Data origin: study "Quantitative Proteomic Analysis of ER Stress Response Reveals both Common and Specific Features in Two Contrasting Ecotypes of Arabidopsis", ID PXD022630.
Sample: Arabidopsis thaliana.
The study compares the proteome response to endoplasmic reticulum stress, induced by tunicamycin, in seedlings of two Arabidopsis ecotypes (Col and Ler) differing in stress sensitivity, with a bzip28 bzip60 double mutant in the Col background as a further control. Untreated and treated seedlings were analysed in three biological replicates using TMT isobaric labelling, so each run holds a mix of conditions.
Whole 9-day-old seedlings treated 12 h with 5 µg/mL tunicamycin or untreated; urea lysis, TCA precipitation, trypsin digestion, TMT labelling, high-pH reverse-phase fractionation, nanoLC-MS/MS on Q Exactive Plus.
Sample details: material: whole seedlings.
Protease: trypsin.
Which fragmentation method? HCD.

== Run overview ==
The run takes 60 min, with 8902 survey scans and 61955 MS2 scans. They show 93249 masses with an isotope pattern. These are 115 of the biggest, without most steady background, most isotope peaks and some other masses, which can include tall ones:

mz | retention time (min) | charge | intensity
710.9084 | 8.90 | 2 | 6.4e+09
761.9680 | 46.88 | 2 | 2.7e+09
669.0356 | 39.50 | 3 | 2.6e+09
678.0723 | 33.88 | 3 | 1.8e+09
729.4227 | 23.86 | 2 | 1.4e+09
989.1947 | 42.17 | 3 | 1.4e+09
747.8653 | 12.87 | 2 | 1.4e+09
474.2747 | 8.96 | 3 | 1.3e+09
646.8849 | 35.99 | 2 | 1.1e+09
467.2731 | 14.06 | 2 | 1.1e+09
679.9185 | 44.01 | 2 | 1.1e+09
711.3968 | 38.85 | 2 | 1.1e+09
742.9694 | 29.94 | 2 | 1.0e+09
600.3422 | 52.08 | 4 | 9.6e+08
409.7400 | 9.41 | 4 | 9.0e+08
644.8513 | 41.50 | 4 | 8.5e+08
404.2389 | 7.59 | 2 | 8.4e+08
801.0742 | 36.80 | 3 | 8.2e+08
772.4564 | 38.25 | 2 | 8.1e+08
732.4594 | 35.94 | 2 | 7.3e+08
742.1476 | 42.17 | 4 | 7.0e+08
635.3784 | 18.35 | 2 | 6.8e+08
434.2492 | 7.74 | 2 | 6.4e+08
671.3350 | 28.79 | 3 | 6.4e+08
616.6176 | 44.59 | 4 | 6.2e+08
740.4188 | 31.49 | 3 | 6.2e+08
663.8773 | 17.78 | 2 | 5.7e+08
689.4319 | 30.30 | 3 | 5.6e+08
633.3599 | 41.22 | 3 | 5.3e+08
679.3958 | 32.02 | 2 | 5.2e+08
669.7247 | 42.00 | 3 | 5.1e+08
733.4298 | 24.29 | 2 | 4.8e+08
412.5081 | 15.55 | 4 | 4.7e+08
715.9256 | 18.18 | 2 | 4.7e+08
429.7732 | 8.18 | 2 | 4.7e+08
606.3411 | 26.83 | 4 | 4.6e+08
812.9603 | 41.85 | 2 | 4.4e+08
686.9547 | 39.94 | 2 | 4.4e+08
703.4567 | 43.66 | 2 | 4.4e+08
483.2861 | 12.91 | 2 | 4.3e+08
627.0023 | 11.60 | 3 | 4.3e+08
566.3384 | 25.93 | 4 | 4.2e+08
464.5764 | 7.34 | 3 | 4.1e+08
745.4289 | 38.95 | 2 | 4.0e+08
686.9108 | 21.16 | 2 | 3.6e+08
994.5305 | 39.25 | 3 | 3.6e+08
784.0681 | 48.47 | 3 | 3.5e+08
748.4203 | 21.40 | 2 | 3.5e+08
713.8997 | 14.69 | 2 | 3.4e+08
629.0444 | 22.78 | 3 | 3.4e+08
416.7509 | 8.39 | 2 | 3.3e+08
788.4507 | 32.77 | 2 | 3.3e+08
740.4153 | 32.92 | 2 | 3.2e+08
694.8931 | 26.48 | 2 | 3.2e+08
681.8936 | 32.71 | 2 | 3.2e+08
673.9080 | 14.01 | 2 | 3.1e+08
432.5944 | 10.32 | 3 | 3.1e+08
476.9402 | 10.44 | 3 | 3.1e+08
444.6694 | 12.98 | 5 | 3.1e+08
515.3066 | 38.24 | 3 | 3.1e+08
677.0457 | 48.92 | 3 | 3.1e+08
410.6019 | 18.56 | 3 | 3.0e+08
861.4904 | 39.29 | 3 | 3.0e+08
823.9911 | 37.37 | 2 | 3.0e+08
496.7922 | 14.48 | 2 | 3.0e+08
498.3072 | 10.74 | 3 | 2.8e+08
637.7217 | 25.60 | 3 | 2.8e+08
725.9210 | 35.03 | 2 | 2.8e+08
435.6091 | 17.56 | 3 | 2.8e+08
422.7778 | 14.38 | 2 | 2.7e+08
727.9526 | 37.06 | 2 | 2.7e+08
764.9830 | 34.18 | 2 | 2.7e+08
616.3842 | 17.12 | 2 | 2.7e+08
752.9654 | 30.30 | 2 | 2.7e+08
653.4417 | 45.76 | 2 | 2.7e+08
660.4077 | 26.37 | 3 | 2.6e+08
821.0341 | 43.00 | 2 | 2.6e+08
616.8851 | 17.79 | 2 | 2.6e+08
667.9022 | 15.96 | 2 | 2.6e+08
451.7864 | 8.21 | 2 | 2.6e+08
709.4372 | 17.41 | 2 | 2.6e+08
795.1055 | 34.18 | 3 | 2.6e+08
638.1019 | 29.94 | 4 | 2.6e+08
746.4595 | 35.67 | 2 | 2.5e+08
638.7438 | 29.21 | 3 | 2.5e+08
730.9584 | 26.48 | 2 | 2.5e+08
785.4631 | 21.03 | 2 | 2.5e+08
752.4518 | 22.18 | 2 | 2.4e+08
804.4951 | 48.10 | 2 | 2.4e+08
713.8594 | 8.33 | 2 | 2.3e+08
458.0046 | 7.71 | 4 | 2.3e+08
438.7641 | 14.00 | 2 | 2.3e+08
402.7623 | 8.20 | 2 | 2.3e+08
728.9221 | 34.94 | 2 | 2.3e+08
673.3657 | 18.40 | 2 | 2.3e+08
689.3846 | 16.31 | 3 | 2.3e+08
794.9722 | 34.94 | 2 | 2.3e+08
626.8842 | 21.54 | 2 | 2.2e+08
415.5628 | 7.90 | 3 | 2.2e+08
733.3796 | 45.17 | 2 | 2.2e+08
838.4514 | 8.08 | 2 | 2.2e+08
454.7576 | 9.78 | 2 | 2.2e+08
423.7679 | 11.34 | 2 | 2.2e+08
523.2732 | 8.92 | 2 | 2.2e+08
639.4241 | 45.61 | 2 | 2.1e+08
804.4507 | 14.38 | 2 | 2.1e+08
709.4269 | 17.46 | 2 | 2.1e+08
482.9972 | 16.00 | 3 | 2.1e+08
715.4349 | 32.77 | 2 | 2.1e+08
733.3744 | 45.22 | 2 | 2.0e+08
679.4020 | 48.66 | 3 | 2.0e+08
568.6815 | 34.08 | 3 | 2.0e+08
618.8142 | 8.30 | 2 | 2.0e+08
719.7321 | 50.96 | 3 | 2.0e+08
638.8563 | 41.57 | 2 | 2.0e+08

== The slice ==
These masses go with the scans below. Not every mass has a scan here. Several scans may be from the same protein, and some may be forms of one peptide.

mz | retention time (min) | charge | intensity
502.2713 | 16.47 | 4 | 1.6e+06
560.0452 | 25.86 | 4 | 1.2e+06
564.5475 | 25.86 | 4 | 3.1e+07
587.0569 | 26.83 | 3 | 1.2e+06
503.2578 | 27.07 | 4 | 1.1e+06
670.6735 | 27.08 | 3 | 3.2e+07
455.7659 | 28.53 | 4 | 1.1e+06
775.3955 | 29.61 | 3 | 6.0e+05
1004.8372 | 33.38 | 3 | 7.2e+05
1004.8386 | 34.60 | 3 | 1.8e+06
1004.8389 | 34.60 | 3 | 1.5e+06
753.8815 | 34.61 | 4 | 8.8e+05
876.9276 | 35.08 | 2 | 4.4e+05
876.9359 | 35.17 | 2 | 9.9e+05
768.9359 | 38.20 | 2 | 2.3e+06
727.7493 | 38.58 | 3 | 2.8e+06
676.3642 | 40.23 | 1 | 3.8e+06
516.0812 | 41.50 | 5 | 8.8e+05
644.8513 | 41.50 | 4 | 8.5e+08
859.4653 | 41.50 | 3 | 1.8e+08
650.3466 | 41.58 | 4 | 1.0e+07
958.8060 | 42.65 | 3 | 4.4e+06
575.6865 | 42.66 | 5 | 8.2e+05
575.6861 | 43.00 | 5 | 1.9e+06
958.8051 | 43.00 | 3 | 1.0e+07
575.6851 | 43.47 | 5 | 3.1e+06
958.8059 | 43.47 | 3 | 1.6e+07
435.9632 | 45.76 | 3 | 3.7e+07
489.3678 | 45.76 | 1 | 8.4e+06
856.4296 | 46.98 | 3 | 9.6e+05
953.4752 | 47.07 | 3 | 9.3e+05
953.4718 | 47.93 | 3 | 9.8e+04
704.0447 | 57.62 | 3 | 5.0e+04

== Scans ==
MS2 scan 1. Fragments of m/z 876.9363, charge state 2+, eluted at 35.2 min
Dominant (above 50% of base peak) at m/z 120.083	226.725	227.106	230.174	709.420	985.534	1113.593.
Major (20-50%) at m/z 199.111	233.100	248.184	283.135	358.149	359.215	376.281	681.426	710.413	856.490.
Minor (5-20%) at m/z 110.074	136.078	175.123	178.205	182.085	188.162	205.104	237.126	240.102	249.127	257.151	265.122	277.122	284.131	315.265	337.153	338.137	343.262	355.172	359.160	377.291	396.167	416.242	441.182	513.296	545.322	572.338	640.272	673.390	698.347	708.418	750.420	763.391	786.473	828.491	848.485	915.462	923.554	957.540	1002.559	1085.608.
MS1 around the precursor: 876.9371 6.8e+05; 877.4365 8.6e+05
Fragment annotation:
- 182.085: y1
- 283.135: y2
- 640.272: y5
- 359.215: b1
- 416.242: b2
- 513.296: b3
- 709.420: b5
- 856.490: b6
- 985.534: b7
- 1113.593: b8
- 265.122: y2-H2O
- 396.167: y3-H2O
- 681.426: a5
- 828.491: a6
- 957.540: a7
- 1085.608: a8
- 337.153: int. EQP-H2O
- 355.172: int. EQP
- 358.149: int. PEM
- 120.083: F immonium
- 136.078: Y immonium
- 230.174: tag ion
- 710.413: b5 iso1
Peptide: [TMT6plex]-EGPPVFEQPEMTY
Confidence in the match: 99%
Next best: none found
From: Ribulose bisphosphate carboxylase/oxygenase activase, chloroplastic (RCA, P10896)

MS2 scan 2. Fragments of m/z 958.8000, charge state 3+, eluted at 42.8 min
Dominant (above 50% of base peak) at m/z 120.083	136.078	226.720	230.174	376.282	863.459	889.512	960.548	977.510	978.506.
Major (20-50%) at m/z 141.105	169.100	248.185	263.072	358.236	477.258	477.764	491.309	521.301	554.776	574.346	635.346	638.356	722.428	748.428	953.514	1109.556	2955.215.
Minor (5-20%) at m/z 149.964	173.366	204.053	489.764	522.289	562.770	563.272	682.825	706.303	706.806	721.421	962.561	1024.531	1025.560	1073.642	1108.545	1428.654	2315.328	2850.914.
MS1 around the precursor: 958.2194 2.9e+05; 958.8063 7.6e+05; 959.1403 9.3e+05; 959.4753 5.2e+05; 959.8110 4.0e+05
Fragment annotation:
- 376.282: y1
- 491.309: y2
- 638.356: y3
- 953.514: y6
- 477.258: y6 2+
- 358.236: b1
- 521.301: b2
- 635.346: b3
- 748.428: b4
- 863.459: b5
- 977.510: b6
- 1108.545: b7
- 574.346: y3-CH4SO
- 721.421: y4-CH4SO
- 889.512: y6-CH4SO
- 960.548: y7-CH4SO
- 1073.642: y8-CH4SO
- 141.105: int. AP-CO
- 169.100: int. AP
- 263.072: int. M[Oxidation]D
- 120.083: F immonium
- 136.078: Y immonium
- 230.174: tag ion
- 477.764: y6 2+ iso1
- 1109.556: b7 iso1
Peptide: [TMT6plex]-QYNLDNMM[Oxidation]DGFYIAPAFM[Oxidation]DK[TMT6plex]
Confidence in the match: 95%
Next best: [TMT6plex]-QYNLDNM[Oxidation]MDGFYIAPAFM[Oxidation]DK[TMT6plex] (5%)
Same sequence; the site is what is uncertain.
From: Ribulose bisphosphate carboxylase/oxygenase activase, chloroplastic (RCA, P10896)

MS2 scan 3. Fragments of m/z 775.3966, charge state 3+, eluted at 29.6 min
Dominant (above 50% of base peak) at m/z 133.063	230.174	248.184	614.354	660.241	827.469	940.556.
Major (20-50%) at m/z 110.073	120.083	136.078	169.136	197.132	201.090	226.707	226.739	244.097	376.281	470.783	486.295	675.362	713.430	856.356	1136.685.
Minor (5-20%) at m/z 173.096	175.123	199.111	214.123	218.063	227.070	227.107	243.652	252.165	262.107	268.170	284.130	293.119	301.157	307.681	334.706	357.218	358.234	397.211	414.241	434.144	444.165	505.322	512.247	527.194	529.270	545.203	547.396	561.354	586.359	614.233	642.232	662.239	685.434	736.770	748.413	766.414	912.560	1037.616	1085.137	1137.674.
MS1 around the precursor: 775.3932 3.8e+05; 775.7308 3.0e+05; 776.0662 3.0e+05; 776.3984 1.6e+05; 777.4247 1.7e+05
Fragment annotation:
- 133.063: y1
- 262.107: y2
- 529.270: y5
- 358.234: b2
- 486.295: b3
- 614.354: b4
- 713.430: b5
- 827.469: b6
- 940.556: b7
- 1037.616: b8
- 1136.685: b9
- 244.097: y2-H2O
- 512.247: y5-NH3
- 586.359: a4
- 685.434: a5
- 912.560: a7
- 268.170: int. PVA
- 284.130: int. PEG
- 397.211: int. PVAE
- 434.144: int. GC[Carbamidomethyl]TD
- 444.165: int. PEGC[Carbamidomethyl]
- 545.203: int. PEGC[Carbamidomethyl]T
- 660.241: int. PEGC[Carbamidomethyl]TD
- 230.174: tag ion
- 1137.674: b9 iso1
Peptide: [TMT6plex]-GAQQVNLPVPEGC[Carbamidomethyl]TDPVAEN
Confidence in the match: 99%
Next best: none found
From: Ribulose bisphosphate carboxylase/oxygenase activase, chloroplastic (RCA, P10896)

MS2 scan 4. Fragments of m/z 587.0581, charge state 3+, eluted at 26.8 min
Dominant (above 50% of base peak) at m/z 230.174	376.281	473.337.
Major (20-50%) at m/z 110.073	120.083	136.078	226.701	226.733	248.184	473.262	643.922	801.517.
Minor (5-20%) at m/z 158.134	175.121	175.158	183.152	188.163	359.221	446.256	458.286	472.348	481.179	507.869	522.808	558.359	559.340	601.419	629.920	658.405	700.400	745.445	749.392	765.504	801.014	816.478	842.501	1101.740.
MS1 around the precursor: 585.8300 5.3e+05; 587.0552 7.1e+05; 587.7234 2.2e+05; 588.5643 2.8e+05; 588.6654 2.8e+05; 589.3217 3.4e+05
Fragment annotation:
- 376.281: y1
- 473.337: y2
- 472.348: y4 2+
- 507.869: y5 2+
- 359.221: b1
- 446.256: b2
- 559.340: b3
- 658.405: b4
- 745.445: b5
- 816.478: b6
- 643.922: b8 2+
- 230.174: tag ion
Peptide: [TMT6plex]-ESIVSALK[TMT6plex]PK[TMT6plex]
Confidence in the match: 99%
Next best: none found
From: Fructokinase-like 2, chloroplastic (FLN2, F4I0K2)

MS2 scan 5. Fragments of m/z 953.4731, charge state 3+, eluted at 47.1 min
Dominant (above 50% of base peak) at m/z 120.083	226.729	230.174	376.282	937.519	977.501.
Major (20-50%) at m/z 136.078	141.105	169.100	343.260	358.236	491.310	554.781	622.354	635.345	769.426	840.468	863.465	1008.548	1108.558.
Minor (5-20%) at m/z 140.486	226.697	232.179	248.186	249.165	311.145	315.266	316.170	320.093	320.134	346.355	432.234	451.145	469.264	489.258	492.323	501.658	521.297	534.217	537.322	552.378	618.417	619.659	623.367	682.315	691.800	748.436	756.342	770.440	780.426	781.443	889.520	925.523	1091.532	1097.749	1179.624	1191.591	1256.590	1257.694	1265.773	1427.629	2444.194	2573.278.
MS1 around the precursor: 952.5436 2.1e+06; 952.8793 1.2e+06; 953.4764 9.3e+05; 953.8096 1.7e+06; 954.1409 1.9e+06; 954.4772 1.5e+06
Against scan 2, the neutral mass is about 15.98 Da lighter. The peaks in common include that scan's b2, b3, b4, b5, b6, b7, y1 and y2. Moved by the same mass, divided by the ion's charge: that scan's y6 to 937.519, y6 2+ to 469.264.
Fragment annotation:
- 376.282: y1
- 491.310: y2
- 622.354: y3
- 769.426: y4
- 840.468: y5
- 937.519: y6
- 469.264: y6 2+
- 1008.548: y7
- 358.236: b1
- 521.297: b2
- 635.345: b3
- 748.436: b4
- 863.465: b5
- 977.501: b6
- 1108.558: b7
- 1427.629: b10
- 1091.532: b7-NH3
- 1191.591: b8-CH4SO
- 141.105: int. AP-CO
- 169.100: int. AP
- 311.145: int. FY
- 316.170: int. PAF
- 320.093: int. M[Oxidation]DG
- 320.134: int. DGF
- 451.145: int. MM[Oxidation]DG
- 120.083: F immonium
- 136.078: Y immonium
- 230.174: tag ion
- 623.367: y3 iso1
- 770.440: y4 iso1
Peptide: [TMT6plex]-QYNLDNMM[Oxidation]DGFYIAPAFMDK[TMT6plex]
Confidence in the match: 99%
Next best: none found
From: Ribulose bisphosphate carboxylase/oxygenase activase, chloroplastic (RCA, P10896)

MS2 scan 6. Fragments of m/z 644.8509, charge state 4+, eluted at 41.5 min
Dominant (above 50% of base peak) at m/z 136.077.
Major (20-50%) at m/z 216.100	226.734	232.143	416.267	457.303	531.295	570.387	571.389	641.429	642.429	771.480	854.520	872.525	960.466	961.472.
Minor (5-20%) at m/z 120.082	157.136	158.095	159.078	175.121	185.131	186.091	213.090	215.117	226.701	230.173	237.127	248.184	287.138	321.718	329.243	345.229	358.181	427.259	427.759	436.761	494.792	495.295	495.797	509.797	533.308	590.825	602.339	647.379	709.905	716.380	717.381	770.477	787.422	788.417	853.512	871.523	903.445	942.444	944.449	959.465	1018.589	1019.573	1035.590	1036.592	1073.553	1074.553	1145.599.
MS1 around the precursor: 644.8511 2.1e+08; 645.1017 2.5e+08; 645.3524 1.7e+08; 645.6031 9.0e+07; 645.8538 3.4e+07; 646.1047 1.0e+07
Fragment annotation:
- 175.121: y1
- 232.143: y2
- 345.229: y3
- 416.267: y4
- 531.295: y5
- 602.339: y6
- 716.380: y7
- 787.422: y8
- 959.465: y10
- 329.243: b1
- 457.303: b2
- 570.387: b3
- 641.429: b4
- 770.477: b5
- 871.523: b6
- 158.095: y1-NH3
- 215.117: y2-NH3
- 942.444: y10-NH3
- 853.512: b6-H2O
- 157.136: int. LA-CO
- 185.131: int. LA
- 186.091: int. AN
- 216.100: int. SQ
- 287.138: int. SQA
- 358.181: int. SQAA
- 136.077: Y immonium
- 230.173: tag ion
Peptide: [TMT6plex]-VQLAETYLSQAALGDANADAIGR
Confidence in the match: 99%
Next best: none found
From: Ribulose bisphosphate carboxylase/oxygenase activase, chloroplastic (RCA, P10896)

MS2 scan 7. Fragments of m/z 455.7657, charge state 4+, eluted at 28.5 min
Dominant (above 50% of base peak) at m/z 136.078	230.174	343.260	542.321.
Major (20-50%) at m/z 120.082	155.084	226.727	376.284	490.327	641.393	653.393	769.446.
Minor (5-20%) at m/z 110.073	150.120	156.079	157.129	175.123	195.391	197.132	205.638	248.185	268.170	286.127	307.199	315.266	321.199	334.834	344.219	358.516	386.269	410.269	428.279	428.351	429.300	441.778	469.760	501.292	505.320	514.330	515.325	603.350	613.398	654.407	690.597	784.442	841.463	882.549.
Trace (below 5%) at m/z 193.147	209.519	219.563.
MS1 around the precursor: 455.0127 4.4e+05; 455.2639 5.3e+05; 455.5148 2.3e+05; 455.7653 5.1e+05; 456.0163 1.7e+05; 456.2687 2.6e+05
Fragment annotation:
- 376.284: y1
- 490.327: y2
- 653.393: y3
- 784.442: y4
- 841.463: y5
- 469.760: y6 2+
- 428.279: b2
- 542.321: b3
- 641.393: b4
- 769.446: b5
- 882.549: b6
- 410.269: b2-H2O
- 514.330: a3
- 613.398: a4
- 155.084: int. PG
- 268.170: int. LPG
- 286.127: int. PGM
- 136.078: Y immonium
- 230.174: tag ion
- 515.325: a3 iso1
- 654.407: y3 iso1
Peptide: [TMT6plex]-PTNVQLPGMYNK[TMT6plex]
Confidence in the match: 99%
Next best: none found
From: Ribulose bisphosphate carboxylase/oxygenase activase, chloroplastic (RCA, P10896)

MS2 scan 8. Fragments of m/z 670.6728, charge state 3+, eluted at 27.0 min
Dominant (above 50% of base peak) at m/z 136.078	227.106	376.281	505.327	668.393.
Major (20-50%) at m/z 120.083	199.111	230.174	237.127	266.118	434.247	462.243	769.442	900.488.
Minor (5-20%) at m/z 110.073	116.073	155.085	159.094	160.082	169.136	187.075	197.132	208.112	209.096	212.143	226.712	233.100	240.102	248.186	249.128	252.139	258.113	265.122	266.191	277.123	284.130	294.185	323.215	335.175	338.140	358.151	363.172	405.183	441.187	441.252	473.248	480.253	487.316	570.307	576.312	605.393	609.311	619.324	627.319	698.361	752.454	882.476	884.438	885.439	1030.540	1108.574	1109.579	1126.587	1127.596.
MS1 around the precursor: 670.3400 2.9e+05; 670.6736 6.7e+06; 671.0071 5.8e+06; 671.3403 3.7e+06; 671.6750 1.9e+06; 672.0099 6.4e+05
Fragment annotation:
- 376.281: y1
- 505.327: y2
- 668.393: y3
- 769.442: y4
- 900.488: y5
- 1126.587: y7
- 187.075: b2
- 284.130: b3
- 480.253: b5
- 627.319: b6
- 884.438: b8
- 487.316: y2-H2O
- 882.476: y5-H2O
- 1108.574: y7-H2O
- 266.118: b3-H2O
- 363.172: b4-H2O
- 462.243: b5-H2O
- 609.311: b6-H2O
- 155.085: int. GP
- 169.136: int. PV-CO
- 197.132: int. PV
- 199.111: int. PE-CO
- 209.096: int. PE-H2O
- 227.106: int. PE
- 233.100: int. MT
- 237.127: int. TY-CO
- 240.102: int. EQ-H2O
- 249.128: int. FE-CO
- 252.139: int. GPP
- 258.113: int. EQ
- 265.122: int. TY
- 277.123: int. FE
- 294.185: int. PPV
- 358.151: int. PEM
- 405.183: int. FEQ
- 441.252: int. PPVF
- 473.248: int. PVFE
- 570.307: int. PPVFE
- 698.361: int. PPVFEQ
- 120.083: F immonium
- 136.078: Y immonium
- 230.174: tag ion
- 885.439: b8 iso1
- 1109.579: y7-H2O iso1
- 1127.596: y7 iso1
Peptide: EGPPVFEQPEMTYEK[TMT6plex]
Confidence in the match: 99%
Next best: none found
From: Ribulose bisphosphate carboxylase/oxygenase activase, chloroplastic (RCA, P10896)

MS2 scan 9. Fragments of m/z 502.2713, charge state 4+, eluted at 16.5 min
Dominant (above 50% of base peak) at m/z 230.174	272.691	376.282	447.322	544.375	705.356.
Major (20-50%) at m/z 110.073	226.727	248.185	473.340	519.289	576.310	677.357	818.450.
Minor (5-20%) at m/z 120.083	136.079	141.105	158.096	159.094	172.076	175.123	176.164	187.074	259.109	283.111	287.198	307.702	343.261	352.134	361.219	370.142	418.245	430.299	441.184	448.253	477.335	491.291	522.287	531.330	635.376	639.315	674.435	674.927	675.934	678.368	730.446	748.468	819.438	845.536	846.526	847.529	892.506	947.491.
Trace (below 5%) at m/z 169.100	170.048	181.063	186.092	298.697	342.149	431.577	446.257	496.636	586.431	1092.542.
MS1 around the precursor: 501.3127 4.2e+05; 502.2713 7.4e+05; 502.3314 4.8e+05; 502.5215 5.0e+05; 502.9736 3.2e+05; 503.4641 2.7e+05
Fragment annotation:
- 376.282: y1
- 447.322: y2
- 544.375: y3
- 272.691: y3 2+
- 730.446: y5
- 361.219: b1
- 448.253: b2
- 519.289: b3
- 576.310: b4
- 705.356: b5
- 818.450: b6
- 947.491: b7
- 430.299: y2-NH3
- 491.291: a3
- 677.357: a5
- 141.105: int. PA-CO
- 158.096: int. NA-CO
- 169.100: int. PA
- 172.076: int. GN
- 186.092: int. NA
- 187.074: int. GE
- 259.109: int. SGN
- 230.174: tag ion
- 678.368: a5 iso1
Peptide: [TMT6plex]-MSAGELESGNAGEPAK[TMT6plex]
Confidence in the match: 99%
Next best: none found
From: Ribulose bisphosphate carboxylase/oxygenase activase, chloroplastic (RCA, P10896)

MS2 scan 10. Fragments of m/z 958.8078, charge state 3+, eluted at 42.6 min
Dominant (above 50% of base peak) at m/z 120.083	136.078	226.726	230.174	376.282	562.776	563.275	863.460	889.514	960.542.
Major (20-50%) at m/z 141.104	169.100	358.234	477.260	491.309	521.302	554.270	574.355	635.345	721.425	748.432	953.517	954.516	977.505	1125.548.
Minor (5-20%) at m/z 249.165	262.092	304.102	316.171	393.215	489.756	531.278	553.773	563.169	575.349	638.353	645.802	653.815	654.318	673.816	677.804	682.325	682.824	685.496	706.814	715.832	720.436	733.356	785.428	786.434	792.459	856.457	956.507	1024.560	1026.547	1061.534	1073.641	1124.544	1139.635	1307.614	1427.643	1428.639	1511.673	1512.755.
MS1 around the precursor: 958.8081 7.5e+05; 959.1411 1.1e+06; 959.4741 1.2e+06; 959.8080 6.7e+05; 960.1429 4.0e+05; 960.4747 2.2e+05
The same precursor as scan 2 and at about the same time. A modification may sit on another residue here, which would move the fragments between the two sites. Recurring here: that scan's b4, b5, b6, y1, y2, y3, y6 and y6 2+.
Fragment annotation:
- 376.282: y1
- 491.309: y2
- 638.353: y3
- 785.428: y4
- 393.215: y4 2+
- 856.457: y5
- 953.517: y6
- 477.260: y6 2+
- 1024.560: y7
- 358.234: b1
- 521.302: b2
- 635.345: b3
- 748.432: b4
- 863.460: b5
- 977.505: b6
- 1124.544: b7
- 1427.643: b10
- 574.355: y3-CH4SO
- 721.425: y4-CH4SO
- 792.459: y5-CH4SO
- 889.514: y6-CH4SO
- 960.542: y7-CH4SO
- 1073.641: y8-CH4SO
- 720.436: a4
- 141.104: int. AP-CO
- 169.100: int. AP
- 262.092: int. NM[Oxidation]
- 304.102: int. MDG
- 316.171: int. PAF
- 120.083: F immonium
- 136.078: Y immonium
- 230.174: tag ion
- 575.349: y3-CH4SO iso1
- 1428.639: b10 iso1
Peptide: [TMT6plex]-QYNLDNM[Oxidation]MDGFYIAPAFM[Oxidation]DK[TMT6plex]
Confidence in the match: 98%
Next best: none found
From: Ribulose bisphosphate carboxylase/oxygenase activase, chloroplastic (RCA, P10896)

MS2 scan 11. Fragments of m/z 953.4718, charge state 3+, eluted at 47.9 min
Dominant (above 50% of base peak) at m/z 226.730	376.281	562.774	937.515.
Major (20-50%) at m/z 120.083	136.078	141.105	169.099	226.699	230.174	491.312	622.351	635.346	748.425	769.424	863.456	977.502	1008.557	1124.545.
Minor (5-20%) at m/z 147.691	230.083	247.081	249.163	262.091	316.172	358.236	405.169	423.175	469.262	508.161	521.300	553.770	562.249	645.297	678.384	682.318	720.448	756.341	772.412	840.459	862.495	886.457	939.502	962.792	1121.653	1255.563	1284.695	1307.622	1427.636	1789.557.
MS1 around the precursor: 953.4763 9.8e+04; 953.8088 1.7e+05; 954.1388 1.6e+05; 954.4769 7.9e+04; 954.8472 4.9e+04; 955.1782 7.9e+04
The same precursor as scan 5. A modification may sit on another residue here, which would move the fragments between the two sites. The peaks in common include that scan's y1, y2, y3, y4, y5, y6, y6 2+ and y7.
Fragment annotation:
- 376.281: y1
- 491.312: y2
- 622.351: y3
- 769.424: y4
- 840.459: y5
- 937.515: y6
- 469.262: y6 2+
- 1008.557: y7
- 1121.653: y8
- 1284.695: y9
- 358.236: b1
- 521.300: b2
- 635.346: b3
- 748.425: b4
- 863.456: b5
- 977.502: b6
- 1124.545: b7
- 1427.636: b10
- 141.105: int. AP-CO
- 169.099: int. AP
- 230.083: int. DN
- 247.081: int. MD
- 262.091: int. NM[Oxidation]
- 316.172: int. PAF
- 508.161: int. DNM[Oxidation]M
- 562.249: int. PAFMD
- 120.083: F immonium
- 136.078: Y immonium
- 230.174: tag ion
Peptide: [TMT6plex]-QYNLDNM[Oxidation]MDGFYIAPAFMDK[TMT6plex]
Confidence in the match: 98%
Next best: none found
From: Ribulose bisphosphate carboxylase/oxygenase activase, chloroplastic (RCA, P10896)

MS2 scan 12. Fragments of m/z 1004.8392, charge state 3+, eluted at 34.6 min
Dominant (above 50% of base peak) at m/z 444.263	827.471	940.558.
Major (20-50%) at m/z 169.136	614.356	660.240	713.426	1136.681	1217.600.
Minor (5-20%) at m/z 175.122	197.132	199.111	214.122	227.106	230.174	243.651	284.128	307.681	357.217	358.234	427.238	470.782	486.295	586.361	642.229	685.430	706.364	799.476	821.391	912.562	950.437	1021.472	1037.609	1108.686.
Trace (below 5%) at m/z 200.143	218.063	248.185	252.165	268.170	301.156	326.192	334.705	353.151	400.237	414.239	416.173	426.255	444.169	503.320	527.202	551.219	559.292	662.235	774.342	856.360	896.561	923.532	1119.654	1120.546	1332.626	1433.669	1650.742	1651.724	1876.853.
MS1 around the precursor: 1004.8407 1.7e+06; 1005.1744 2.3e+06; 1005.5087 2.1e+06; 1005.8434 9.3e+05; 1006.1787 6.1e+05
Against scan 3, the neutral mass is about 688.33 Da heavier. Shared peaks include that scan's b2, b3, b4, b5, b6, b7, b8 and b9. Moved by the same mass: that scan's y1 to 821.391 (y7 here), y2 to 950.437 (y8 here), y5 to 1217.600 (y11 here).
Fragment annotation:
- 175.122: y1
- 444.263: y4
- 559.292: y5
- 706.364: y6
- 821.391: y7
- 950.437: y8
- 1021.472: y9
- 1120.546: y10
- 1217.600: y11
- 1332.626: y12
- 1433.669: y13
- 1650.742: y15
- 358.234: b2
- 486.295: b3
- 614.356: b4
- 713.426: b5
- 827.471: b6
- 940.558: b7
- 1037.609: b8
- 1136.681: b9
- 426.255: y4-H2O
- 427.238: y4-NH3
- 214.122: y4-NH3 2+
- 923.532: b7-NH3
- 1119.654: b9-NH3
- 586.361: a4
- 685.430: a5
- 799.476: a6
- 912.562: a7
- 1108.686: a9
- 169.136: int. PV-CO
- 197.132: int. PV
- 199.111: int. PT
- 218.063: int. GC[Carbamidomethyl]
- 227.106: int. PE
- 268.170: int. PVA
- 284.128: int. PEG
- 444.169: int. PEGC[Carbamidomethyl]
- 660.240: int. PEGC[Carbamidomethyl]TD
- 230.174: tag ion
- 1651.724: y15 iso1
Peptide: [TMT6plex]-GAQQVNLPVPEGC[Carbamidomethyl]TDPVAEN[Deamidated]FDPTAR
Confidence in the match: 99%
Next best: none found
From: Ribulose bisphosphate carboxylase/oxygenase activase, chloroplastic (RCA, P10896)

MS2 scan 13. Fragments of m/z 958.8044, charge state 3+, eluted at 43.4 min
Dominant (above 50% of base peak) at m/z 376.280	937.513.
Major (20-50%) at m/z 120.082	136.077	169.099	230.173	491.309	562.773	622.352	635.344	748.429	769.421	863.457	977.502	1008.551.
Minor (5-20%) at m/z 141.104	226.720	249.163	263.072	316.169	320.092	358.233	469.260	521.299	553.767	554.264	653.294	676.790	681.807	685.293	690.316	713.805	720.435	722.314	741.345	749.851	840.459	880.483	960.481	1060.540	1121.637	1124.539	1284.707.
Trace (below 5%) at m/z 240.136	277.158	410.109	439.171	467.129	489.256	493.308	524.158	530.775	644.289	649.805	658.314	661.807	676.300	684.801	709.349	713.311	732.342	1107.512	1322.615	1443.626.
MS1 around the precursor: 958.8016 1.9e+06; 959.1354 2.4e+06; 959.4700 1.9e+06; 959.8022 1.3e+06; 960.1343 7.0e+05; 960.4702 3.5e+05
The same precursor as scan 10. A modification may sit on another residue here, which would move the fragments between the two sites. Recurring here: scan 10's b2, b3, b4, b5, b6, b7, y1 and y2.
Fragment annotation:
- 376.280: y1
- 491.309: y2
- 622.352: y3
- 769.421: y4
- 840.459: y5
- 937.513: y6
- 469.260: y6 2+
- 1008.551: y7
- 1121.637: y8
- 1284.707: y9
- 358.233: b1
- 521.299: b2
- 635.344: b3
- 748.429: b4
- 863.457: b5
- 977.502: b6
- 1124.539: b7
- 1443.626: b10
- 960.481: b6-NH3
- 1060.540: b7-CH4SO
- 1107.512: b7-NH3
- 1322.615: b9-CH4SO
- 493.308: a2
- 720.435: a4
- 141.104: int. AP-CO
- 169.099: int. AP
- 240.136: int. APA
- 249.163: int. YI-CO
- 263.072: int. M[Oxidation]D
- 277.158: int. YI
- 316.169: int. PAF
- 320.092: int. M[Oxidation]DG
- 410.109: int. M[Oxidation]M[Oxidation]D
- 467.129: int. M[Oxidation]M[Oxidation]DG
- 524.158: int. DNM[Oxidation]M[Oxidation]
- 120.082: F immonium
- 136.077: Y immonium
- 230.173: tag ion
Peptide: [TMT6plex]-QYNLDNM[Oxidation]M[Oxidation]DGFYIAPAFMDK[TMT6plex]
Confidence in the match: 99%
Next best: none found
From: Ribulose bisphosphate carboxylase/oxygenase activase, chloroplastic (RCA, P10896)

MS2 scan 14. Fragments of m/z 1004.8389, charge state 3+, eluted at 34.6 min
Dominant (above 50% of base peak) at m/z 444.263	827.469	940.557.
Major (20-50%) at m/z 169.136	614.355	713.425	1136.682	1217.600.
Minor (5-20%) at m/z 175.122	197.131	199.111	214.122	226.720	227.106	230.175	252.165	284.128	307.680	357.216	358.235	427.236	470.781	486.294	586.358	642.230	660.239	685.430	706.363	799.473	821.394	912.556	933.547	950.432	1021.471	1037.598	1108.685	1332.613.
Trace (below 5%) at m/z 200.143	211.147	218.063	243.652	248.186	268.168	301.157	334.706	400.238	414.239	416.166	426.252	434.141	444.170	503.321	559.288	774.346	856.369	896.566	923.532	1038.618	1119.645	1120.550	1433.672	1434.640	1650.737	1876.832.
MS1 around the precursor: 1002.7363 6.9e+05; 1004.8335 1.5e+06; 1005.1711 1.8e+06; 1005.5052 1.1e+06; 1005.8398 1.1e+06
Same precursor as scan 12 and at about the same time. Recurring here: scan 12's y7, y8, y9, y10, y11, y12, y13 and y15.
Fragment annotation:
- 175.122: y1
- 444.263: y4
- 559.288: y5
- 706.363: y6
- 821.394: y7
- 950.432: y8
- 1021.471: y9
- 1120.550: y10
- 1217.600: y11
- 1332.613: y12
- 1433.672: y13
- 1650.737: y15
- 1876.832: y17
- 358.235: b2
- 486.294: b3
- 614.355: b4
- 713.425: b5
- 827.469: b6
- 940.557: b7
- 1037.598: b8
- 1136.682: b9
- 426.252: y4-H2O
- 427.236: y4-NH3
- 214.122: y4-NH3 2+
- 923.532: b7-NH3
- 1119.645: b9-NH3
- 586.358: a4
- 685.430: a5
- 799.473: a6
- 912.556: a7
- 1108.685: a9
- 169.136: int. PV-CO
- 197.131: int. PV
- 199.111: int. PT
- 211.147: int. LP
- 218.063: int. GC[Carbamidomethyl]
- 227.106: int. PE
- 268.168: int. PVA
- 284.128: int. PEG
- 434.141: int. GC[Carbamidomethyl]TD
- 660.239: int. PEGC[Carbamidomethyl]TD
- 230.175: tag ion
- 1038.618: b8 iso1
Peptide: [TMT6plex]-GAQQVNLPVPEGC[Carbamidomethyl]TDPVAEN[Deamidated]FDPTAR
Confidence in the match: 99%
Next best: none found
From: Ribulose bisphosphate carboxylase/oxygenase activase, chloroplastic (RCA, P10896)

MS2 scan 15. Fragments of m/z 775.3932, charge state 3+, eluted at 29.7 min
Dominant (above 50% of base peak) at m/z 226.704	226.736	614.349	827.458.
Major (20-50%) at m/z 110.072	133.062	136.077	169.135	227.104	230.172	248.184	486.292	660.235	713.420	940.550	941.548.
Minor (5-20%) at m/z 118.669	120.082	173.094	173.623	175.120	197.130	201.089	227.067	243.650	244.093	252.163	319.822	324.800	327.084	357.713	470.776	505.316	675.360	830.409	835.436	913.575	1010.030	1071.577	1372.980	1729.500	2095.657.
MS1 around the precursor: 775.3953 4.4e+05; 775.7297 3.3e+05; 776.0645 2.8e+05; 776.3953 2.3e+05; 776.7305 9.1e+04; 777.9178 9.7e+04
Same precursor as scan 3 and at about the same time. Shared peaks include scan 3's b3, b4, b5, b6, b7 and y1.
Fragment annotation:
- 133.062: y1
- 486.292: b3
- 614.349: b4
- 713.420: b5
- 827.458: b6
- 940.550: b7
- 244.093: y2-H2O
- 660.235: int. PEGC[Carbamidomethyl]TD
- 230.172: tag ion
Peptide: [TMT6plex]-GAQQVNLPVPEGC[Carbamidomethyl]TDPVAEN
Confidence in the match: 90%
Next best: none found
From: Ribulose bisphosphate carboxylase/oxygenase activase, chloroplastic (RCA, P10896)

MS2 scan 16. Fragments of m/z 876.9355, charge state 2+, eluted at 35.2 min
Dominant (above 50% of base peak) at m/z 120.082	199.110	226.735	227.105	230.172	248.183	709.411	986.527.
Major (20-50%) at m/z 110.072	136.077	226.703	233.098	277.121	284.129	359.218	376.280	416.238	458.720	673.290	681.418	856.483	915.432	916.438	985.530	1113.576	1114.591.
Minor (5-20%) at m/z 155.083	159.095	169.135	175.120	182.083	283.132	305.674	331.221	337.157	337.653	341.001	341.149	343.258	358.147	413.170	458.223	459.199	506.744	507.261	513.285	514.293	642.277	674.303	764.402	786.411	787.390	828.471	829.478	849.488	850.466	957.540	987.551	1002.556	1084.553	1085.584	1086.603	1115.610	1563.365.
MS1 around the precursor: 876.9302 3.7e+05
The same precursor as scan 1 and at about the same time. Shared peaks include scan 1's b2, b3, b5, b6, b7, b8, y1 and y2.
Fragment annotation:
- 182.083: y1
- 283.132: y2
- 359.218: b1
- 416.238: b2
- 513.285: b3
- 709.411: b5
- 856.483: b6
- 985.530: b7
- 1113.576: b8
- 331.221: a1
- 681.418: a5
- 957.540: a7
- 1085.584: a8
- 358.147: int. PEM
- 459.199: int. PEMT
- 120.082: F immonium
- 136.077: Y immonium
- 230.172: tag ion
- 1086.603: a8 iso1
- 1114.591: b8 iso1
- 1115.610: b8 iso2
Peptide: [TMT6plex]-EGPPVFEQPEMTY
Confidence in the match: 99%
Next best: none found
From: Ribulose bisphosphate carboxylase/oxygenase activase, chloroplastic (RCA, P10896)

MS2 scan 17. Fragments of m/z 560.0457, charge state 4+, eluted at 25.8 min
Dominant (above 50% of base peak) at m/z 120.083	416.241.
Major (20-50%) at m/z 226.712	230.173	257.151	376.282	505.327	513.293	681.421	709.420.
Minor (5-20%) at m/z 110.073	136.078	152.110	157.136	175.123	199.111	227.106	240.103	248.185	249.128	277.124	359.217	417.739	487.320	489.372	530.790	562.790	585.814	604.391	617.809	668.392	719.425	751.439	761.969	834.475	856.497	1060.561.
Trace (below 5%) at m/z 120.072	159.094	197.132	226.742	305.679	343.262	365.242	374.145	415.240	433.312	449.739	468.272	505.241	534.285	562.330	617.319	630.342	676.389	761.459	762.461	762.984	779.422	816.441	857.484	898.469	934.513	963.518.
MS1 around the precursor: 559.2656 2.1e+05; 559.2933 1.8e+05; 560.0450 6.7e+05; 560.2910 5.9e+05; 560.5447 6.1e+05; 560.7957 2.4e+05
Relative to scan 8, the neutral mass is about 227.16 Da heavier. Shared peaks include that scan's y1, y2 and y3.
Fragment annotation:
- 376.282: y1
- 505.327: y2
- 668.392: y3
- 751.439: y4
- 898.469: y5
- 449.739: y5 2+
- 562.790: y7 2+
- 359.217: b1
- 416.241: b2
- 513.293: b3
- 709.420: b5
- 856.497: b6
- 487.320: y2-H2O
- 834.475: y5-CH4SO
- 417.739: y5-CH4SO 2+
- 963.518: y6-CH4SO
- 1060.561: y7-CH4SO
- 530.790: y7-CH4SO 2+
- 617.809: y8-H2O 2+
- 681.421: a5
- 197.132: int. PV
- 199.111: int. PE-CO
- 227.106: int. PE
- 249.128: int. FE-CO
- 277.124: int. FE
- 374.145: int. PEM[Oxidation]
- 120.083: F immonium
- 136.078: Y immonium
- 230.173: tag ion
Peptide: [TMT6plex]-EGPPVFEQPEM[Oxidation]T[Dehydrated]YEK[TMT6plex]
Confidence in the match: 90%
Next best: none found
From: Ribulose bisphosphate carboxylase/oxygenase activase, chloroplastic (RCA, P10896)

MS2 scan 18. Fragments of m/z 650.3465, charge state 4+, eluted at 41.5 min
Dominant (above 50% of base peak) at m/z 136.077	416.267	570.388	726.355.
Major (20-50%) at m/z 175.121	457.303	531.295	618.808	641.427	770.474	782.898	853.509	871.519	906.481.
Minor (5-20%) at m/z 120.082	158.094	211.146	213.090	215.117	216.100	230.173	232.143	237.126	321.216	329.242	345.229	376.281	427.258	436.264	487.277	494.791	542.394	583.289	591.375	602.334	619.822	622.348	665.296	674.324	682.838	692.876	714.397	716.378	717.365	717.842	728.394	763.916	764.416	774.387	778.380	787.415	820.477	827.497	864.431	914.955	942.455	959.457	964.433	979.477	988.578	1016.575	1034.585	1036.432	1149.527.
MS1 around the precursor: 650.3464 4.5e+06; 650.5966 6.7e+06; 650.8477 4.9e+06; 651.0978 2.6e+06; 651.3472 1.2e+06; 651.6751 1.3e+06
Compared with scan 6, this peptide measures about 21.98 Da heavier. The peaks in common include that scan's y1, y2, y3, y4, y5, y6, y7 and y8.
Fragment annotation:
- 175.121: y1
- 232.143: y2
- 345.229: y3
- 416.267: y4
- 531.295: y5
- 602.334: y6
- 716.378: y7
- 787.415: y8
- 583.289: y12 2+
- 618.808: y13 2+
- 682.838: y14 2+
- 726.355: y15 2+
- 782.898: y16 2+
- 864.431: y17 2+
- 914.955: y18 2+
- 979.477: y19 2+
- 329.242: b1
- 457.303: b2
- 570.388: b3
- 641.427: b4
- 770.474: b5
- 871.519: b6
- 1034.585: b7
- 158.094: y1-NH3
- 215.117: y2-NH3
- 674.324: y14-NH3 2+
- 717.842: y15-NH3 2+
- 774.387: y16-NH3 2+
- 853.509: b6-H2O
- 1016.575: b7-H2O
- 542.394: a3
- 216.100: int. SQ
- 136.077: Y immonium
- 230.173: tag ion
Peptide: [TMT6plex]-VQLAETYLSQAALGDANADAIGR, carrying a sodium ion in place of a proton (+21.982 Da) at an undetermined site
Confidence in the match: 90%
Next best: none found
From: Ribulose bisphosphate carboxylase/oxygenase activase, chloroplastic (RCA, P10896)

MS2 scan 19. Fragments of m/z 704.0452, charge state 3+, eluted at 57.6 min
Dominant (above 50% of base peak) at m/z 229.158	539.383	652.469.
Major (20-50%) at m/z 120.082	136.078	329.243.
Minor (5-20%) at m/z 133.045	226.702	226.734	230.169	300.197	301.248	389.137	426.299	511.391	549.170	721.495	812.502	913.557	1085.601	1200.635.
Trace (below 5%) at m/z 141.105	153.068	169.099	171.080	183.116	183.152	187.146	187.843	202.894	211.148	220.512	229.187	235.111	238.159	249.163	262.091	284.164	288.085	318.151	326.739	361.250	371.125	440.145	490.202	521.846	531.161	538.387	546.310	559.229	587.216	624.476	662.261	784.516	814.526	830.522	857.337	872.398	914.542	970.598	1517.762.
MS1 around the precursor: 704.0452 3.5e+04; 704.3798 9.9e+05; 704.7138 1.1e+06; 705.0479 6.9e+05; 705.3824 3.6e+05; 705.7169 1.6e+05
Fragment annotation:
- 229.158: y2
- 300.197: y3
- 329.243: b1
- 426.299: b2
- 539.383: b3
- 652.469: b4
- 812.502: b5
- 913.557: b6
- 211.148: y2-H2O
- 1517.762: b12-NH3
- 301.248: a1
- 511.391: a3
- 624.476: a4
- 784.516: a5
- 141.105: int. AP-CO
- 169.099: int. AP
- 235.111: int. FS
- 262.091: int. C[Carbamidomethyl]T
- 120.082: F immonium
- 133.045: C(cam) immonium
- 136.078: Y immonium
- 230.169: tag ion
Peptide: [TMT6plex]-VPIIC[Carbamidomethyl]TGNDFSTLYAPL
Confidence in the match: 90%
Next best: none found
From: Ribulose bisphosphate carboxylase/oxygenase activase, chloroplastic (RCA, P10896)

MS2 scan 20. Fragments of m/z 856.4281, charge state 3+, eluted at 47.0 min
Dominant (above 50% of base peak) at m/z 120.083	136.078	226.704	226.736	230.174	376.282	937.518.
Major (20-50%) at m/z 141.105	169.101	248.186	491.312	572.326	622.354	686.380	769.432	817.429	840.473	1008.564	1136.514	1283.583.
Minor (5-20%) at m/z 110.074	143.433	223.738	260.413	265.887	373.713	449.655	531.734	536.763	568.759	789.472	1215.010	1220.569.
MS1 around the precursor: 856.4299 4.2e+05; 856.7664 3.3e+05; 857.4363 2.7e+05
Compared with scan 11, the neutral mass is about 291.13 Da lighter. Recurring here: scan 11's y1, y2, y3, y4, y5, y6 and y7. Shifted by that mass: scan 11's b5 to 572.326 (b3 here), b6 to 686.380 (b4 here), b10 to 1136.514 (b8 here).
Fragment annotation:
- 376.282: y1
- 491.312: y2
- 622.354: y3
- 769.432: y4
- 840.473: y5
- 937.518: y6
- 1008.564: y7
- 572.326: b3
- 686.380: b4
- 817.429: b5
- 1136.514: b8
- 1283.583: b9
- 141.105: int. AP-CO
- 169.101: int. AP
- 120.083: F immonium
- 136.078: Y immonium
- 230.174: tag ion
Peptide: [TMT6plex]-NLDNMM[Oxidation]DGFYIAPAFMDK[TMT6plex]
Confidence in the match: 95%
Next best: none found
From: Ribulose bisphosphate carboxylase/oxygenase activase, chloroplastic (RCA, P10896)

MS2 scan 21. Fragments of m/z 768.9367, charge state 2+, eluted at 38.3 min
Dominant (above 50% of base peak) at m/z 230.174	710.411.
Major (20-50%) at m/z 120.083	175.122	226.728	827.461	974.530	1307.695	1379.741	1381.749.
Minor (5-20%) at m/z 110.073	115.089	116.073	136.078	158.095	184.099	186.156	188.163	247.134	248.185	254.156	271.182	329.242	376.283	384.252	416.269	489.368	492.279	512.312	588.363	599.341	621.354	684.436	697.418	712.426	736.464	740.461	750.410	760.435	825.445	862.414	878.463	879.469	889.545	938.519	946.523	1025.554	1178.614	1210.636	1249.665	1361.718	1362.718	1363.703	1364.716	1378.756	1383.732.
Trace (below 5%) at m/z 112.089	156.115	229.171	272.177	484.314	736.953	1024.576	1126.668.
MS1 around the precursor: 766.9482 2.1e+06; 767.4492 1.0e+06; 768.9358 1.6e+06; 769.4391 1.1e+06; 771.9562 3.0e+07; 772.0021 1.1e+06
Fragment annotation:
- 175.122: y1
- 416.269: y4
- 710.411: y6
- 825.445: y7
- 938.519: y8
- 1025.554: y9
- 1210.636: y11
- 384.252: b2
- 512.312: b3
- 599.341: b4
- 712.426: b5
- 827.461: b6
- 974.530: b7
- 1178.614: b9
- 1249.665: b10
- 1362.718: b11
- 158.095: y1-NH3
- 271.182: y2-NH3
- 484.314: a3
- 684.436: a5
- 946.523: a7
- 760.435: parent-NH3 2+
- 112.089: R-NH3 immonium
- 120.083: F immonium
- 230.174: tag ion
- 1363.703: b11 iso1
- 1364.716: b11 iso2
Peptide: [TMT6plex]-PGQSIDFFGALR
Confidence in the match: 99%
Next best: none found
From: Ribulose bisphosphate carboxylase/oxygenase activase, chloroplastic (RCA, P10896)

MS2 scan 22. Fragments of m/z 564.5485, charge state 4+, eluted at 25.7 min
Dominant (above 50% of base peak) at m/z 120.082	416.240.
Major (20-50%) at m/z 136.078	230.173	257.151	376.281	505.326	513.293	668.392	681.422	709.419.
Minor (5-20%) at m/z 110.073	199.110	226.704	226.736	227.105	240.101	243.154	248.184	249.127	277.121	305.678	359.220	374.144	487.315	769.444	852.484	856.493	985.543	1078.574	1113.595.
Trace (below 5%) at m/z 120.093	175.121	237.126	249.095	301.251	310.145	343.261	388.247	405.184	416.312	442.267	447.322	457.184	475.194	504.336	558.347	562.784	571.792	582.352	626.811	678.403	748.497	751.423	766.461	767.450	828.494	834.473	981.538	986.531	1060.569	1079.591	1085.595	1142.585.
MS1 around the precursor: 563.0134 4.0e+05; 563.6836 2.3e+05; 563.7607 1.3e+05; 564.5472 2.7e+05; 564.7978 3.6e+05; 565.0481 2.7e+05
Against scan 17, the neutral mass is about 18.01 Da heavier. The peaks in common include scan 17's b1, b2, b3, b5, b6, y1, y2 and y3. Shifted by that mass, divided by the ion's charge: scan 17's y4 to 769.444, y7 2+ to 571.792.
Fragment annotation:
- 376.281: y1
- 505.326: y2
- 668.392: y3
- 769.444: y4
- 1142.585: y7
- 571.792: y7 2+
- 359.220: b1
- 416.240: b2
- 513.293: b3
- 709.419: b5
- 856.493: b6
- 985.543: b7
- 1113.595: b8
- 487.315: y2-H2O
- 751.423: y4-H2O
- 852.484: y5-CH4SO
- 981.538: y6-CH4SO
- 1078.574: y7-CH4SO
- 562.784: y7-H2O 2+
- 626.811: y8-H2O 2+
- 388.247: a2
- 681.422: a5
- 828.494: a6
- 1085.595: a8
- 199.110: int. PE-CO
- 227.105: int. PE
- 249.095: int. M[Oxidation]T
- 249.127: int. FE-CO
- 277.121: int. FE
- 374.144: int. PEM[Oxidation]
- 405.184: int. FEQ
- 475.194: int. PEM[Oxidation]T
- 120.082: F immonium
- 136.078: Y immonium
- 230.173: tag ion
- 986.531: b7 iso1
- 1079.591: y7-CH4SO iso1
Peptide: [TMT6plex]-EGPPVFEQPEM[Oxidation]TYEK[TMT6plex]
Confidence in the match: 99%
Next best: none found
From: Ribulose bisphosphate carboxylase/oxygenase activase, chloroplastic (RCA, P10896)

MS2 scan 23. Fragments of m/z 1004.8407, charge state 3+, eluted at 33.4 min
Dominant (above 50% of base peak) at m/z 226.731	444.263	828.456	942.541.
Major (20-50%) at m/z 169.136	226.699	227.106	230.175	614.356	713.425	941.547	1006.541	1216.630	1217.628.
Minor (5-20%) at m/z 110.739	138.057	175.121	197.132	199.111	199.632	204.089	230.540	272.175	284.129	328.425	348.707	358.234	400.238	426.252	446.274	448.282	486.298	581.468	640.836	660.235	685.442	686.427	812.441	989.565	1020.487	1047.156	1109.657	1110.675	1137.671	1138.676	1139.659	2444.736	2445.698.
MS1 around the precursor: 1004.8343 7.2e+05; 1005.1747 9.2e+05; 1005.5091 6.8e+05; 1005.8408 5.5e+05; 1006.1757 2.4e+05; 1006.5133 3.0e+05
The same precursor as scan 12. A modification may sit on another residue here, which would move the fragments between the two sites. Shared peaks include that scan's b2, b3, b4, b5, y1 and y4.
Fragment annotation:
- 175.121: y1
- 444.263: y4
- 1020.487: y9
- 1216.630: y11
- 358.234: b2
- 486.298: b3
- 614.356: b4
- 713.425: b5
- 828.456: b6
- 941.547: b7
- 1137.671: b9
- 426.252: y4-H2O
- 1109.657: a9
- 169.136: int. PV-CO
- 197.132: int. PV
- 199.111: int. PT
- 227.106: int. PE
- 284.129: int. PEG
- 660.235: int. PEGC[Carbamidomethyl]TD
- 230.175: tag ion
- 1138.676: b9 iso1
- 1217.628: y11 iso1
Peptide: [TMT6plex]-GAQQVN[Deamidated]LPVPEGC[Carbamidomethyl]TDPVAENFDPTAR
Confidence in the match: 90%
Next best: none found
From: Ribulose bisphosphate carboxylase/oxygenase activase, chloroplastic (RCA, P10896)

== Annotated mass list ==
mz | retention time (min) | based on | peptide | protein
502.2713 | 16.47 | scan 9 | [TMT6plex]-MSAGELESGNAGEPAK[TMT6plex] | RCA
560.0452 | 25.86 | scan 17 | [TMT6plex]-EGPPVFEQPEM[Oxidation]T[Dehydrated]YEK[TMT6plex] | RCA
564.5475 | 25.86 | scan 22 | [TMT6plex]-EGPPVFEQPEM[Oxidation]TYEK[TMT6plex] | RCA
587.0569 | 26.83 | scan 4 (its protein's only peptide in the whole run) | [TMT6plex]-ESIVSALK[TMT6plex]PK[TMT6plex] | FLN2 (rests on one peptide)
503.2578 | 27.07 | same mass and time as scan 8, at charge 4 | EGPPVFEQPEMTYEK[TMT6plex] | RCA
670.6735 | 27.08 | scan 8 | EGPPVFEQPEMTYEK[TMT6plex] | RCA
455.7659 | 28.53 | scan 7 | [TMT6plex]-PTNVQLPGMYNK[TMT6plex] | RCA
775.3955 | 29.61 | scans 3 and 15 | [TMT6plex]-GAQQVNLPVPEGC[Carbamidomethyl]TDPVAEN | RCA
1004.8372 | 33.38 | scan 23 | [TMT6plex]-GAQQVN[Deamidated]LPVPEGC[Carbamidomethyl]TDPVAENFDPTAR | RCA
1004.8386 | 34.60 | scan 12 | [TMT6plex]-GAQQVNLPVPEGC[Carbamidomethyl]TDPVAEN[Deamidated]FDPTAR | RCA
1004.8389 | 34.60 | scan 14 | [TMT6plex]-GAQQVNLPVPEGC[Carbamidomethyl]TDPVAEN[Deamidated]FDPTAR | RCA
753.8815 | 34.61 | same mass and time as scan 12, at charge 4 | [TMT6plex]-GAQQVNLPVPEGC[Carbamidomethyl]TDPVAEN[Deamidated]FDPTAR | RCA
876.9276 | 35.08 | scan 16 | [TMT6plex]-EGPPVFEQPEMTY | RCA
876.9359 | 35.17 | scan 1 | [TMT6plex]-EGPPVFEQPEMTY | RCA
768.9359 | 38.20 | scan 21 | [TMT6plex]-PGQSIDFFGALR | RCA
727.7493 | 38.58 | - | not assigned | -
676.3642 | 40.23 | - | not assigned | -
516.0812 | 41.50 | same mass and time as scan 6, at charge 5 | [TMT6plex]-VQLAETYLSQAALGDANADAIGR | RCA
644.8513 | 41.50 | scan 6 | [TMT6plex]-VQLAETYLSQAALGDANADAIGR | RCA
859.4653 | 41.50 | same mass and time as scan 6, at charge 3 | [TMT6plex]-VQLAETYLSQAALGDANADAIGR | RCA
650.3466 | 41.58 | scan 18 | [TMT6plex]-VQLAETYLSQAALGDANADAIGR and a sodium ion in place of a proton (+21.982 Da), position not fixed by the fragments | RCA
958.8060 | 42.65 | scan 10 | [TMT6plex]-QYNLDNM[Oxidation]MDGFYIAPAFM[Oxidation]DK[TMT6plex] | RCA
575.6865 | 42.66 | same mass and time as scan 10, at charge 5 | [TMT6plex]-QYNLDNM[Oxidation]MDGFYIAPAFM[Oxidation]DK[TMT6plex] | RCA
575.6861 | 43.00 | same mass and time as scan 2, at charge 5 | [TMT6plex]-QYNLDNMM[Oxidation]DGFYIAPAFM[Oxidation]DK[TMT6plex] (site uncertain) | RCA
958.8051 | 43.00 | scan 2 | [TMT6plex]-QYNLDNMM[Oxidation]DGFYIAPAFM[Oxidation]DK[TMT6plex] (site uncertain) | RCA
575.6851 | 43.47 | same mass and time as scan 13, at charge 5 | [TMT6plex]-QYNLDNM[Oxidation]M[Oxidation]DGFYIAPAFMDK[TMT6plex] | RCA
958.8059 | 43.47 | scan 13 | [TMT6plex]-QYNLDNM[Oxidation]M[Oxidation]DGFYIAPAFMDK[TMT6plex] | RCA
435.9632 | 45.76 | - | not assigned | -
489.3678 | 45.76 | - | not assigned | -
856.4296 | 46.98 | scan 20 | [TMT6plex]-NLDNMM[Oxidation]DGFYIAPAFMDK[TMT6plex] | RCA
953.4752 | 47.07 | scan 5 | [TMT6plex]-QYNLDNMM[Oxidation]DGFYIAPAFMDK[TMT6plex] | RCA
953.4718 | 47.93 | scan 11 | [TMT6plex]-QYNLDNM[Oxidation]MDGFYIAPAFMDK[TMT6plex] | RCA
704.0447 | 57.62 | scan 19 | [TMT6plex]-VPIIC[Carbamidomethyl]TGNDFSTLYAPL | RCA

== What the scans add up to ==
- Scans 1, 2, 3, 5, 6, 7, 8, 9, 10, 11, 12, 13, 14, 15, 16, 17, 18, 19, 20, 21, 22 and 23: 11 peptides of Ribulose bisphosphate carboxylase/oxygenase activase, chloroplastic (RCA, P10896). These scans cover residues 121-140, 189-204, 261-272, 278-294, 338-349, 378-392, 410-432 and 439-464 of its 474 residues.